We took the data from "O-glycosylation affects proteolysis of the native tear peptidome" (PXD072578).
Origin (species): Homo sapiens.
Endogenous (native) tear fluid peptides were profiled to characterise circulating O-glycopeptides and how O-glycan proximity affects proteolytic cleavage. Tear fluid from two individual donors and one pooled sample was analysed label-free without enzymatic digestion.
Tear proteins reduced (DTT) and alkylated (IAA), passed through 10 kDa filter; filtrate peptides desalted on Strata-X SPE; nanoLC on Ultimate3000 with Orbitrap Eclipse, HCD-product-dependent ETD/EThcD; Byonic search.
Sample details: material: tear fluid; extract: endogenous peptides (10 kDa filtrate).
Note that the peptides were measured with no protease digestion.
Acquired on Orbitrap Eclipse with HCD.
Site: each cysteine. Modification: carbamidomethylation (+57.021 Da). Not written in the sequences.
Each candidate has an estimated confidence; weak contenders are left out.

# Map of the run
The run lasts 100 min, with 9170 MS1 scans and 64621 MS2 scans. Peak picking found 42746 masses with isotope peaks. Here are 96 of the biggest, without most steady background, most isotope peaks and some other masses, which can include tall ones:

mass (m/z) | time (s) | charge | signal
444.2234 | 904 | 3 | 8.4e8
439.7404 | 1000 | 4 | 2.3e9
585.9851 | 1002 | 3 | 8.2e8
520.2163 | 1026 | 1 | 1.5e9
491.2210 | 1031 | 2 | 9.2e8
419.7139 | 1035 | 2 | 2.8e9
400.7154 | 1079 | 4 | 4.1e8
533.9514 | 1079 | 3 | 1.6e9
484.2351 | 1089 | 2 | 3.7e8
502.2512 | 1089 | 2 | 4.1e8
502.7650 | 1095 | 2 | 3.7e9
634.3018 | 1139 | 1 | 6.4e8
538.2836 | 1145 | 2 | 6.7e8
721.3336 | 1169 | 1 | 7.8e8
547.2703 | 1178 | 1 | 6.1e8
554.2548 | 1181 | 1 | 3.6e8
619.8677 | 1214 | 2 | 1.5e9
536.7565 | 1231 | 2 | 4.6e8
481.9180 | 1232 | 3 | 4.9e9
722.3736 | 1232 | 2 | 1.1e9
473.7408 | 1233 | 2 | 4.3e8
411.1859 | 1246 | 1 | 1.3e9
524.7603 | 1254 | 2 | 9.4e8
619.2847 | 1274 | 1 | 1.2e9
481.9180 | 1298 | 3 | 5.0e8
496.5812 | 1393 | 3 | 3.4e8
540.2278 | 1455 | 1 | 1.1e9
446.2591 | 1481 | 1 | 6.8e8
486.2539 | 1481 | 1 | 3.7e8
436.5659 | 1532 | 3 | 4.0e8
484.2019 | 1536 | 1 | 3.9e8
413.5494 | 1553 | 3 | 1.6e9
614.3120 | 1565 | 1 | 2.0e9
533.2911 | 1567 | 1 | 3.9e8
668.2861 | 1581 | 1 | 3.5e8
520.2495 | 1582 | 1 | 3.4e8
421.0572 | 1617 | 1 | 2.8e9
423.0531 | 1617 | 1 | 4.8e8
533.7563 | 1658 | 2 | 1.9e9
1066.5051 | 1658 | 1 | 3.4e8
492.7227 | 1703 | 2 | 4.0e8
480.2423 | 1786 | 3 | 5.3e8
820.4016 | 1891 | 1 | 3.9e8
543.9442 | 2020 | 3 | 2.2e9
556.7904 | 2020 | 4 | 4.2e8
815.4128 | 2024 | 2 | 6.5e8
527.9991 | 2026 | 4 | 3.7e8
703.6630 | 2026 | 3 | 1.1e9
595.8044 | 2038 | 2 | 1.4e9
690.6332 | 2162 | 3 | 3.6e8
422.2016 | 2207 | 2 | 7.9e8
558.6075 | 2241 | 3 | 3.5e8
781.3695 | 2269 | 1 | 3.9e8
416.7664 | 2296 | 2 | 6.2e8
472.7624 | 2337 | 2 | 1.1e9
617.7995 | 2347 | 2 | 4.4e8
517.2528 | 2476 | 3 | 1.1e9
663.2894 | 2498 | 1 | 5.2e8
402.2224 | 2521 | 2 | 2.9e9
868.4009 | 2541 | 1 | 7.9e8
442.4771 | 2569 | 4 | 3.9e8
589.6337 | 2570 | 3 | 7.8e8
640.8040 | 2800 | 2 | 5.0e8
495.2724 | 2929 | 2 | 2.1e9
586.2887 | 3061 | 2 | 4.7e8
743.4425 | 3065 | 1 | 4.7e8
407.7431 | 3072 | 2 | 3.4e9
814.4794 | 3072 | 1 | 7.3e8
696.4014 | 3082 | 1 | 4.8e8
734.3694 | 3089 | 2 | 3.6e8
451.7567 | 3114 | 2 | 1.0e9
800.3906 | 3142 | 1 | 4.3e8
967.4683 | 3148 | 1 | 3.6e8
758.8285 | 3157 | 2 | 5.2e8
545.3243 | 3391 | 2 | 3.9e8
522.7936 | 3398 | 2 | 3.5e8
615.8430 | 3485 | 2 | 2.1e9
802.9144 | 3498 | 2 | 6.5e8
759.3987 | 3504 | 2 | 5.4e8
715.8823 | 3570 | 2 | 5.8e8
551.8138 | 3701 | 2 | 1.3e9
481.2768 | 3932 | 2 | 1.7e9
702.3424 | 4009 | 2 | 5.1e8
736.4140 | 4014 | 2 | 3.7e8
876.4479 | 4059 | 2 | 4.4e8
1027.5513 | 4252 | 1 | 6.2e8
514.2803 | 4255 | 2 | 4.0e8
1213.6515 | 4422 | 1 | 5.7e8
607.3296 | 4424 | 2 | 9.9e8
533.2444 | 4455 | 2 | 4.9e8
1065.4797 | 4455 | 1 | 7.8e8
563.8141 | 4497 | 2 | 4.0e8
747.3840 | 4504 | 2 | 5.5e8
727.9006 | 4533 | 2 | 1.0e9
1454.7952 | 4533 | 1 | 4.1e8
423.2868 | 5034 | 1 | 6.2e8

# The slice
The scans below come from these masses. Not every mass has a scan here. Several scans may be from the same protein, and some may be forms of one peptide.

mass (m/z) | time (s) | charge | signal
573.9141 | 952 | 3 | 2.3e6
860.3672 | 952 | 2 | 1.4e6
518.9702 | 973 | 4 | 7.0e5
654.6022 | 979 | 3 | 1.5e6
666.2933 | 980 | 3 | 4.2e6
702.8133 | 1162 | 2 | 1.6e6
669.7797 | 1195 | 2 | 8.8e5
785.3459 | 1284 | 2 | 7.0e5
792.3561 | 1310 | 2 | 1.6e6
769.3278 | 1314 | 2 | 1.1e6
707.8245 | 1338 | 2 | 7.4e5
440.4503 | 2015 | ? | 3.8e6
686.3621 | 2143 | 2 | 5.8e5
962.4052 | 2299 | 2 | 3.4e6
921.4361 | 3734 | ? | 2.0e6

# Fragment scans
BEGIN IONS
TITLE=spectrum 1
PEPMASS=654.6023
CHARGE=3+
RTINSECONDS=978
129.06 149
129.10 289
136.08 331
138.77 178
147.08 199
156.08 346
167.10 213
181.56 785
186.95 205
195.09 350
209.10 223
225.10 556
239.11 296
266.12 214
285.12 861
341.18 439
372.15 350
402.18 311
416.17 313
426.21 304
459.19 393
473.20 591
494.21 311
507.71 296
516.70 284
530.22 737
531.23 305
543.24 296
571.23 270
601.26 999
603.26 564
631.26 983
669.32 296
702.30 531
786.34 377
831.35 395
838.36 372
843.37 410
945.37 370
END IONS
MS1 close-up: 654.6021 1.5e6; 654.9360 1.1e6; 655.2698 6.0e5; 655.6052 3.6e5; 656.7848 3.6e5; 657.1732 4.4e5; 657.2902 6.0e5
Shortlist:
1) [-17.0265]-QSGTHHAENSSGGQAASSHE: 0.99
Protein: Filaggrin (FLG, P20930), a common contaminant
Annotated peaks: {"285.12": "y2 +HE", "372.15": "y3 +S", "459.19": "y4 +S", "530.22": "y5 +A", "601.26": "y6 +A", "786.34": "y8 +GQ", "843.37": "y9 +G", "494.21": "b5", "631.26": "b6 +H", "702.30": "b7 +A", "831.35": "b8 +E", "416.17": "b8²⁺", "945.37": "b9 +N", "473.20": "b9²⁺", "507.71": "b10-H2O²⁺", "603.26": "a6", "239.11": "internal-TH"}

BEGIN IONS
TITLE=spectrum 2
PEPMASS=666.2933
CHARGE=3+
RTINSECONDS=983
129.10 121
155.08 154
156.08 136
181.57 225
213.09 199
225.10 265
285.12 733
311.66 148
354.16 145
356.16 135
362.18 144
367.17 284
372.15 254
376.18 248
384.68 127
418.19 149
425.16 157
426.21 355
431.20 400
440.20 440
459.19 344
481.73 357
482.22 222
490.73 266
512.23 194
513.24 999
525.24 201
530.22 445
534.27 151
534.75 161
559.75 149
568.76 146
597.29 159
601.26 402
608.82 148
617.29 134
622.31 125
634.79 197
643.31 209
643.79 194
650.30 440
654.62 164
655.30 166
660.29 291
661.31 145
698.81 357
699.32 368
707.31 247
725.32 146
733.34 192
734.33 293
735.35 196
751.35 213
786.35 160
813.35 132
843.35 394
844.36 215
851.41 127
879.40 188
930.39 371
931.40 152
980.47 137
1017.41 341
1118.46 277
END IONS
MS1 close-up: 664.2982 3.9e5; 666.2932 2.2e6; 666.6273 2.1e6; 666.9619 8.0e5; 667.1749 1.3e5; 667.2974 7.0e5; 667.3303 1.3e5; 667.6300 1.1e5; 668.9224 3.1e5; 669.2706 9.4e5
Shortlist:
1) [-17.0265]-QSGTRHTQTSSGGQAASSHE: 0.99
Protein: Filaggrin (FLG, P20930), a common contaminant
Annotated peaks: {"285.12": "y2 +HE", "372.15": "y3 +S", "459.19": "y4 +S", "530.22": "y5 +A", "601.26": "y6 +A", "786.35": "y8 +GQ", "843.35": "y9 +G", "930.39": "y10 +S", "1017.41": "y11 +S", "1118.46": "y12 +T", "513.24": "b5", "650.30": "b6 +H", "751.35": "b7 +T", "376.18": "b7²⁺", "879.40": "b8 +Q", "440.20": "b8²⁺", "490.73": "b9²⁺ +T", "634.79": "b13²⁺", "698.81": "b14²⁺ +Q", "734.33": "b15²⁺ +A", "356.16": "y7-H2O²⁺", "733.34": "b7-H2O", "367.17": "b7-H2O²⁺", "431.20": "b8-H2O²⁺", "481.73": "b9-H2O²⁺", "482.22": "b9-NH3²⁺", "525.24": "b10-H2O²⁺", "568.76": "b11-H2O²⁺", "725.32": "b15-H2O²⁺", "622.31": "a6", "851.41": "a8", "660.29": "p-H2O³⁺", "225.10": "internal-SH", "699.32": "b14²⁺ iso1"}

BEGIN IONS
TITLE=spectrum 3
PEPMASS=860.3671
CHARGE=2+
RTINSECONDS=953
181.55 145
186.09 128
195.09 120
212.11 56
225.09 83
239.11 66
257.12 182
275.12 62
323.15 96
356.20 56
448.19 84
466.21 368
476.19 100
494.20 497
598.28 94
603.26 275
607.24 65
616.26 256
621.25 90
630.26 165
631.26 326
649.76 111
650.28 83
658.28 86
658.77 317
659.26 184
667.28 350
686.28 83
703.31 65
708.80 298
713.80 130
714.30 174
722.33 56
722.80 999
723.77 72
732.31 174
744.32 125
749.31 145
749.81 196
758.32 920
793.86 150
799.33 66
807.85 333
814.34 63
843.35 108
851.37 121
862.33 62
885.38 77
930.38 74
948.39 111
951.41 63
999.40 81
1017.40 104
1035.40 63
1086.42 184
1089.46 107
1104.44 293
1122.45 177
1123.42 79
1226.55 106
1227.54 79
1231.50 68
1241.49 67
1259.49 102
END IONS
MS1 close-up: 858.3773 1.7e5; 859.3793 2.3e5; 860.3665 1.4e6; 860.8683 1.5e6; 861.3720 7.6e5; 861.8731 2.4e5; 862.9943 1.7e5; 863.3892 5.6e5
Shortlist:
1) [-17.0265]-QSGTHHTESSSHGQAVS: 0.99
Protein: Filaggrin (FLG, P20930), a common contaminant
Annotated peaks: {"598.28": "y6", "1089.46": "y11", "1226.55": "y12 +H", "494.20": "b5", "631.26": "b6 +H", "732.31": "b7 +T", "948.39": "b9 +ES", "1035.40": "b10 +S", "1122.45": "b11 +S", "1259.49": "b12 +H", "630.26": "b12²⁺", "658.77": "b13²⁺ +G", "722.80": "b14²⁺ +Q", "758.32": "b15²⁺ +A", "807.85": "b16²⁺ +V", "476.19": "b5-H2O", "714.30": "b7-H2O", "843.35": "b8-H2O", "930.38": "b9-H2O", "1017.40": "b10-H2O", "1104.44": "b11-H2O", "1241.49": "b12-H2O", "621.25": "b12-H2O²⁺", "649.76": "b13-H2O²⁺", "713.80": "b14-H2O²⁺", "749.31": "b15-H2O²⁺", "749.81": "b15-NH3²⁺", "799.33": "b16-NH3²⁺", "466.21": "a5", "603.26": "a6", "1231.50": "a12", "851.37": "p-H2O²⁺", "195.09": "internal-HG", "239.11": "internal-TH", "257.12": "internal-GQA", "275.12": "internal-HH", "323.15": "internal-HGQ", "356.20": "internal-GQAV"}

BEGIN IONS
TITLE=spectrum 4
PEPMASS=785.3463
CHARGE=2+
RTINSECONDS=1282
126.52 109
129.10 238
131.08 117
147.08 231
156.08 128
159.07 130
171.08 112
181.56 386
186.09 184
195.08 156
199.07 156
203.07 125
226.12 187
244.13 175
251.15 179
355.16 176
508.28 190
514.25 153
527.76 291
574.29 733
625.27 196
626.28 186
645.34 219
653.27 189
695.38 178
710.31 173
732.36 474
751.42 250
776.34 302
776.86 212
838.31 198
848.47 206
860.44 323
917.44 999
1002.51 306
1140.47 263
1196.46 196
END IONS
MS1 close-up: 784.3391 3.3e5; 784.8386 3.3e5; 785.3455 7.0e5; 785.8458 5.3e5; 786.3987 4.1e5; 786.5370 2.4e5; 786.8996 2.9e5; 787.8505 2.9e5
Shortlist:
1) [-17.0265]-QSESTHGQSAPSTGGR: 0.90
Protein: Filaggrin (FLG, P20930), a common contaminant
Annotated peaks: {"574.29": "y6", "645.34": "y7 +A", "732.36": "y8 +S", "860.44": "y9 +Q", "917.44": "y10 +G", "527.76": "y11²⁺ +H", "199.07": "b2 +[-17.0265]-QS", "171.08": "a2", "776.34": "p-H2O²⁺"}

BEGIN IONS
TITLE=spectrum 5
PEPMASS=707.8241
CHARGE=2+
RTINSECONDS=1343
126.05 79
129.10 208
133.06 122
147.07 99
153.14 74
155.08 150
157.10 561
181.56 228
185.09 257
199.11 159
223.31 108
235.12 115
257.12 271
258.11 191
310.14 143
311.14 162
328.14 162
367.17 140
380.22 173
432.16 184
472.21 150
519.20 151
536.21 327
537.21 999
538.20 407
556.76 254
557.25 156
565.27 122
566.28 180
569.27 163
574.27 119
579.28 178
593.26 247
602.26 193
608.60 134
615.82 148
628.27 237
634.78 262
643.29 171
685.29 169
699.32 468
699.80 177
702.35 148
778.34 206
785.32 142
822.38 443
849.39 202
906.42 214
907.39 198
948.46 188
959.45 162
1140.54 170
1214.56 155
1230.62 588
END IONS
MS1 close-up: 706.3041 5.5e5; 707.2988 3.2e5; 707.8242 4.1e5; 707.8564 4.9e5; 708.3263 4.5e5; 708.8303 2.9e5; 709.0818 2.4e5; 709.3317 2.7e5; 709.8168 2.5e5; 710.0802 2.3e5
Shortlist:
1) [-17.0265]-QSVSAHGQAGPHQQ: 0.90
Protein: Filaggrin (FLG, P20930), a common contaminant
Annotated peaks: {"147.07": "y1 +Q", "566.28": "y5", "822.38": "y8 +GQA", "959.45": "y9 +H", "593.26": "b6", "778.34": "b8 +GQ", "849.39": "b9 +A", "906.42": "b10 +G", "634.78": "b13²⁺ +PHQ", "257.12": "y2-H2O", "258.11": "y2-NH3", "565.27": "a6", "699.32": "p-NH3²⁺"}

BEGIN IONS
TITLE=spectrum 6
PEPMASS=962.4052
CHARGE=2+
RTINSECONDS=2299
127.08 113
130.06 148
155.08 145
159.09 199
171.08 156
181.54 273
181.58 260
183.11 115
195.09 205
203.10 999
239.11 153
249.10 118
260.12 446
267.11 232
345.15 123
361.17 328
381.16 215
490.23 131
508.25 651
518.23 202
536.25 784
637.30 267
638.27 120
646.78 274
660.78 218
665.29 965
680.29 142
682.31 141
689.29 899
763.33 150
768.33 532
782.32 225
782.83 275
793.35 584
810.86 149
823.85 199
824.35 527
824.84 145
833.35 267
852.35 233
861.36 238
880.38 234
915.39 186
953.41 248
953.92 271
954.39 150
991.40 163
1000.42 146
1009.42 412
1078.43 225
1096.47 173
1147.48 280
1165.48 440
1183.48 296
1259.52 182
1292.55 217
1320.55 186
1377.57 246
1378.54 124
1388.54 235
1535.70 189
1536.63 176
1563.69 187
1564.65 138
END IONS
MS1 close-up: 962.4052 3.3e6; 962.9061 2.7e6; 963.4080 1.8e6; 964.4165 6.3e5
Shortlist:
1) [-17.0265]-QVSTHEQSESSHGWTGPS: 0.99
Protein: Filaggrin (FLG, P20930), a common contaminant
Annotated peaks: {"203.10": "y2 +PS", "260.12": "y3 +G", "361.17": "y4 +T", "915.39": "y9", "1259.52": "y12 +QSE", "536.25": "b5", "665.29": "b6 +E", "793.35": "b7 +Q", "880.38": "b8 +S", "1009.42": "b9 +E", "1096.47": "b10 +S", "1183.48": "b11 +S", "1320.55": "b12 +H", "660.78": "b12²⁺", "1377.57": "b13 +G", "689.29": "b13²⁺", "782.32": "b14²⁺ +W", "861.36": "b16²⁺ +TG", "518.23": "b5-H2O", "991.40": "b9-H2O", "1078.43": "b10-H2O", "1165.48": "b11-H2O", "680.29": "b13-H2O²⁺", "823.85": "b15-H2O²⁺", "824.35": "b15-NH3²⁺", "852.35": "b16-H2O²⁺", "183.11": "a2", "508.25": "a5", "637.30": "a6", "1292.55": "a12", "953.41": "p-H2O²⁺", "127.08": "internal-GP-CO", "155.08": "internal-GP", "195.09": "internal-HG", "239.11": "internal-TH", "267.11": "internal-HE", "381.16": "internal-HGW", "159.09": "Imm-W", "782.83": "b14²⁺ iso1"}

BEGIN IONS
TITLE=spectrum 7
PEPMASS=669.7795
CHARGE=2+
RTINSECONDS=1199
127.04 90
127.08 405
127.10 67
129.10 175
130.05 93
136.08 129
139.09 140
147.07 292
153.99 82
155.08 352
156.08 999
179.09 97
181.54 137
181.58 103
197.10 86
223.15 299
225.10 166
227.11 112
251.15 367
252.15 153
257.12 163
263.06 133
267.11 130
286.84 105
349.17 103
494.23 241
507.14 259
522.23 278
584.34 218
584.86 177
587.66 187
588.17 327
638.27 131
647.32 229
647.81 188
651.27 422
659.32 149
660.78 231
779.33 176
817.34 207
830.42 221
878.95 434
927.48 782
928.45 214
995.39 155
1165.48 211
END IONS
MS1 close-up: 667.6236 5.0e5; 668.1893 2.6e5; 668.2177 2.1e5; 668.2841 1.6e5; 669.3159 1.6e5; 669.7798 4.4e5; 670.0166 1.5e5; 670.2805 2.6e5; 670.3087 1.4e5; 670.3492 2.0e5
Shortlist:
1) [-17.0265]-QVSSHEQSESTH: 0.99
Protein: Filaggrin (FLG, P20930), a common contaminant
Annotated peaks: {"156.08": "y1 +H", "257.12": "y2 +T", "817.34": "y7", "522.23": "b5", "651.27": "b6 +E", "779.33": "b7 +Q", "995.39": "b9 +SE", "1165.48": "b11-H2O", "660.78": "p-H2O²⁺"}

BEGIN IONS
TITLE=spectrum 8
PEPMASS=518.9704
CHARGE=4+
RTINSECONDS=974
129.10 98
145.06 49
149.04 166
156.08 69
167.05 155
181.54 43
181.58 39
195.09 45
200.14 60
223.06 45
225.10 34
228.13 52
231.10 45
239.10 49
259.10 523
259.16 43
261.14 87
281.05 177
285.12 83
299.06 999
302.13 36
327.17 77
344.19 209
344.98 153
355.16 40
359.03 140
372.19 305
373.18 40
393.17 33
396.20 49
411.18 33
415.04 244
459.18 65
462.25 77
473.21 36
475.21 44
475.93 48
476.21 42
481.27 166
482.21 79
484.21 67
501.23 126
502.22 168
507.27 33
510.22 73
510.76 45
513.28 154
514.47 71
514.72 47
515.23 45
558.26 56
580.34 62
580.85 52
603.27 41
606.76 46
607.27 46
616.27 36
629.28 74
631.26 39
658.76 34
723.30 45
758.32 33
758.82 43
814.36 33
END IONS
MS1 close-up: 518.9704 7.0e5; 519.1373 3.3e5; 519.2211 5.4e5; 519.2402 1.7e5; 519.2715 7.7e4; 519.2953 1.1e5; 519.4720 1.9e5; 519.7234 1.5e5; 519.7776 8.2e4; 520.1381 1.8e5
Compared with scan 3, the neutral mass is about 353.13 Da heavier. The peaks in common include scan 3's b6, b13²⁺ and b15²⁺.
Shortlist:
1) [-17.0265]-QSGTHHTESSSHGQAVSSHE: 0.90
Protein: Filaggrin (FLG, P20930), a common contaminant
Annotated peaks: {"285.12": "y2 +HE", "459.18": "y4 +SS", "558.26": "y5 +V", "629.28": "y6 +A", "814.36": "y8 +GQ", "476.21": "y9²⁺ +H", "606.76": "y12²⁺ +SSS", "631.26": "b6", "658.76": "b13²⁺", "482.21": "b14³⁺ +Q", "758.32": "b15²⁺ +A", "514.47": "p-H2O⁴⁺", "514.72": "p-NH3⁴⁺", "758.82": "b15²⁺ iso1"}

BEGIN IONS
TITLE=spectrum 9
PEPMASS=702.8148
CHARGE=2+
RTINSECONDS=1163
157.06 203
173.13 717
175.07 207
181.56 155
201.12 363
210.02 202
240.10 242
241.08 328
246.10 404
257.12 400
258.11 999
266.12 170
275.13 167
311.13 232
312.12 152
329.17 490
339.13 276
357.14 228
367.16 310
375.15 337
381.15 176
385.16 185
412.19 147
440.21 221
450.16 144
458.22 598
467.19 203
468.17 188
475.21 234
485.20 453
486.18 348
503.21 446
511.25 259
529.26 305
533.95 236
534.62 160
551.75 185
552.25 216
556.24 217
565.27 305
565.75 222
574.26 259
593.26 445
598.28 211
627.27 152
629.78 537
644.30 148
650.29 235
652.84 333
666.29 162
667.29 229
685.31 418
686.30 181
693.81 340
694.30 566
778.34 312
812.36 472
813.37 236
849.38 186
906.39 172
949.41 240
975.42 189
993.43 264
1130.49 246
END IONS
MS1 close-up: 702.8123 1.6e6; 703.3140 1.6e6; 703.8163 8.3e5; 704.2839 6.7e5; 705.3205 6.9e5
Shortlist:
1) [-17.0265]-QSVSAHGQAGSHQQ: 0.99
Protein: Filaggrin (FLG, P20930), a common contaminant
Annotated peaks: {"275.13": "y2 +QQ", "412.19": "y3 +H", "556.24": "y5 +GS", "627.27": "y6 +A", "812.36": "y8 +GQ", "949.41": "y9 +H", "475.21": "y9²⁺", "385.16": "b4", "593.26": "b6 +AH", "650.29": "b7 +G", "778.34": "b8 +Q", "849.38": "b9 +A", "906.39": "b10 +G", "993.43": "b11 +S", "1130.49": "b12 +H", "565.75": "b12²⁺", "629.78": "b13²⁺ +Q", "257.12": "y2-H2O", "258.11": "y2-NH3", "367.16": "b4-H2O", "975.42": "b11-H2O", "565.27": "a6", "693.81": "p-H2O²⁺", "694.30": "p-NH3²⁺", "266.12": "internal-AHG"}

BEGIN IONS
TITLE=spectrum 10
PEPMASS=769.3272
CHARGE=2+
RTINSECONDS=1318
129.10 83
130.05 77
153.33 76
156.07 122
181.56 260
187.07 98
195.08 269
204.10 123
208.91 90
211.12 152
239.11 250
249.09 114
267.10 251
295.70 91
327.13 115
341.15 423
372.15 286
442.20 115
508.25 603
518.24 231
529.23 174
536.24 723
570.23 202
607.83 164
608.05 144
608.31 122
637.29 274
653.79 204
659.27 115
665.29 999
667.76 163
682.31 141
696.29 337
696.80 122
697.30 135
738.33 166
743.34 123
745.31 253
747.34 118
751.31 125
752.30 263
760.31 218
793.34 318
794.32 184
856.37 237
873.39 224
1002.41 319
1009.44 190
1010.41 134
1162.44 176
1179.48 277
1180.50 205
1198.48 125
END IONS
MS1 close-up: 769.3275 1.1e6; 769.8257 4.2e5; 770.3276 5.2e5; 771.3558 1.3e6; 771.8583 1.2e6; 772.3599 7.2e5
Shortlist:
1) [-17.0265]-QVSTHEQSESTHGQ: 0.99
Protein: Filaggrin (FLG, P20930), a common contaminant
Annotated peaks: {"204.10": "y2 +GQ", "341.15": "y3 +H", "442.20": "y4 +T", "529.23": "y5 +S", "745.31": "y7 +SE", "1002.41": "y9 +EQ", "570.23": "y10²⁺ +H", "536.24": "b5", "665.29": "b6 +E", "793.34": "b7 +Q", "696.29": "b13²⁺", "130.05": "y1-NH3", "187.07": "y2-NH3", "518.24": "b5-H2O", "1179.48": "b11-H2O", "659.27": "b12-NH3²⁺", "508.25": "a5", "637.29": "a6", "760.31": "p-H2O²⁺", "211.12": "internal-TH-CO", "239.11": "internal-TH"}

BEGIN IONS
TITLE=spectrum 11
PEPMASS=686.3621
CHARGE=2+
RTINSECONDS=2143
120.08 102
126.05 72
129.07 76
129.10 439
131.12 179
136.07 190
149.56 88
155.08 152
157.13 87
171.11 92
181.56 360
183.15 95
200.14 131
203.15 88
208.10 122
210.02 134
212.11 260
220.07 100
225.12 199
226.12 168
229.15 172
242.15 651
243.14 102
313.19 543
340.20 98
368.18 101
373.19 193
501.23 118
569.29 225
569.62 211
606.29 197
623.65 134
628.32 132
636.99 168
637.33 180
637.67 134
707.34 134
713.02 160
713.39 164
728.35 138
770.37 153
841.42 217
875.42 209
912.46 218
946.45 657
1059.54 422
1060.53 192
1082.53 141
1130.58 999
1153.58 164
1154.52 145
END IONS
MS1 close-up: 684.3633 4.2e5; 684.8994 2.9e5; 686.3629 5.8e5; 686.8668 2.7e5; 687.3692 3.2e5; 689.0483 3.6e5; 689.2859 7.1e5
Shortlist: not identified

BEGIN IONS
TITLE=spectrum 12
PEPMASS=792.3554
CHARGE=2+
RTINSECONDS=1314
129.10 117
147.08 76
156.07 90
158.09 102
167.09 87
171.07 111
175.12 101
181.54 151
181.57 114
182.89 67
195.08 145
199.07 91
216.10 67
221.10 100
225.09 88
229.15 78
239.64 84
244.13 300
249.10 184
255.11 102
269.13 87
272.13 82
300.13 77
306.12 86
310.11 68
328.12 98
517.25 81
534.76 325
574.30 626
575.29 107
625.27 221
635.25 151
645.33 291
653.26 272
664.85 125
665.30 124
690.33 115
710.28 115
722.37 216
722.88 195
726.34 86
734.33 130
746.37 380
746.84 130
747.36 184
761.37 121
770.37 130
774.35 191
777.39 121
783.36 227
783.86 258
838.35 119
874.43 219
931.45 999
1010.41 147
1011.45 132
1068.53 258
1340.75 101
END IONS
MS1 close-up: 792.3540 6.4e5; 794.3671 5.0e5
Shortlist:
1) [-17.0265]-QSESTHGQTAPSTGGR: 0.99
Protein: Filaggrin (FLG, P20930), a common contaminant
Annotated peaks: {"175.12": "y1 +R", "574.30": "y6", "645.33": "y7 +A", "746.37": "y8 +T", "874.43": "y9 +Q", "931.45": "y10 +G", "1068.53": "y11 +H", "534.76": "y11²⁺", "199.07": "b2 +[-17.0265]-QS", "328.12": "b3 +E", "653.26": "b6 +STH", "710.28": "b7 +G", "838.35": "b8 +Q", "1010.41": "b10 +TA", "158.09": "y1-NH3", "272.13": "y3-NH3", "310.11": "b3-H2O", "171.07": "a2", "783.36": "p-H2O²⁺", "216.10": "internal-TGG", "783.86": "p-H2O²⁺ iso1"}

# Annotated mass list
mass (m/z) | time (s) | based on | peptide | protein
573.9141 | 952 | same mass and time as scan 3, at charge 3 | [-17.0265]-QSGTHHTESSSHGQAVS | FLG, a contaminant
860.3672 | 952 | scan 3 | [-17.0265]-QSGTHHTESSSHGQAVS | FLG, a contaminant
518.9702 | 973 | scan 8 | [-17.0265]-QSGTHHTESSSHGQAVSSHE | FLG, a contaminant
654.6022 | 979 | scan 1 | [-17.0265]-QSGTHHAENSSGGQAASSHE | FLG, a contaminant
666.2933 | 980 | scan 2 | [-17.0265]-QSGTRHTQTSSGGQAASSHE | FLG, a contaminant
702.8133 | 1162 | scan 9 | [-17.0265]-QSVSAHGQAGSHQQ | FLG, a contaminant
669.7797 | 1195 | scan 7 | [-17.0265]-QVSSHEQSESTH | FLG, a contaminant
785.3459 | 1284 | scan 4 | [-17.0265]-QSESTHGQSAPSTGGR | FLG, a contaminant
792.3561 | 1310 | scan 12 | [-17.0265]-QSESTHGQTAPSTGGR | FLG, a contaminant
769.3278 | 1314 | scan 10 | [-17.0265]-QVSTHEQSESTHGQ | FLG, a contaminant
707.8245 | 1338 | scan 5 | [-17.0265]-QSVSAHGQAGPHQQ | FLG, a contaminant
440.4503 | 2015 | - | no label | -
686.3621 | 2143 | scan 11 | no label | -
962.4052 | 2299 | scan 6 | [-17.0265]-QVSTHEQSESSHGWTGPS | FLG, a contaminant
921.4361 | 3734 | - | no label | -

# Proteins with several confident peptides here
- Scans 1, 2, 3, 4, 5, 6, 7, 8, 9, 10 and 12: 11 peptides of Filaggrin (FLG, P20930), a common contaminant. These scans cover residues 1328-1347, 1408-1421, 1444-1465, 2093-2114, 2301-2320, 2625-2644, 2705-2718 and 2741-2758 of its 4061 residues.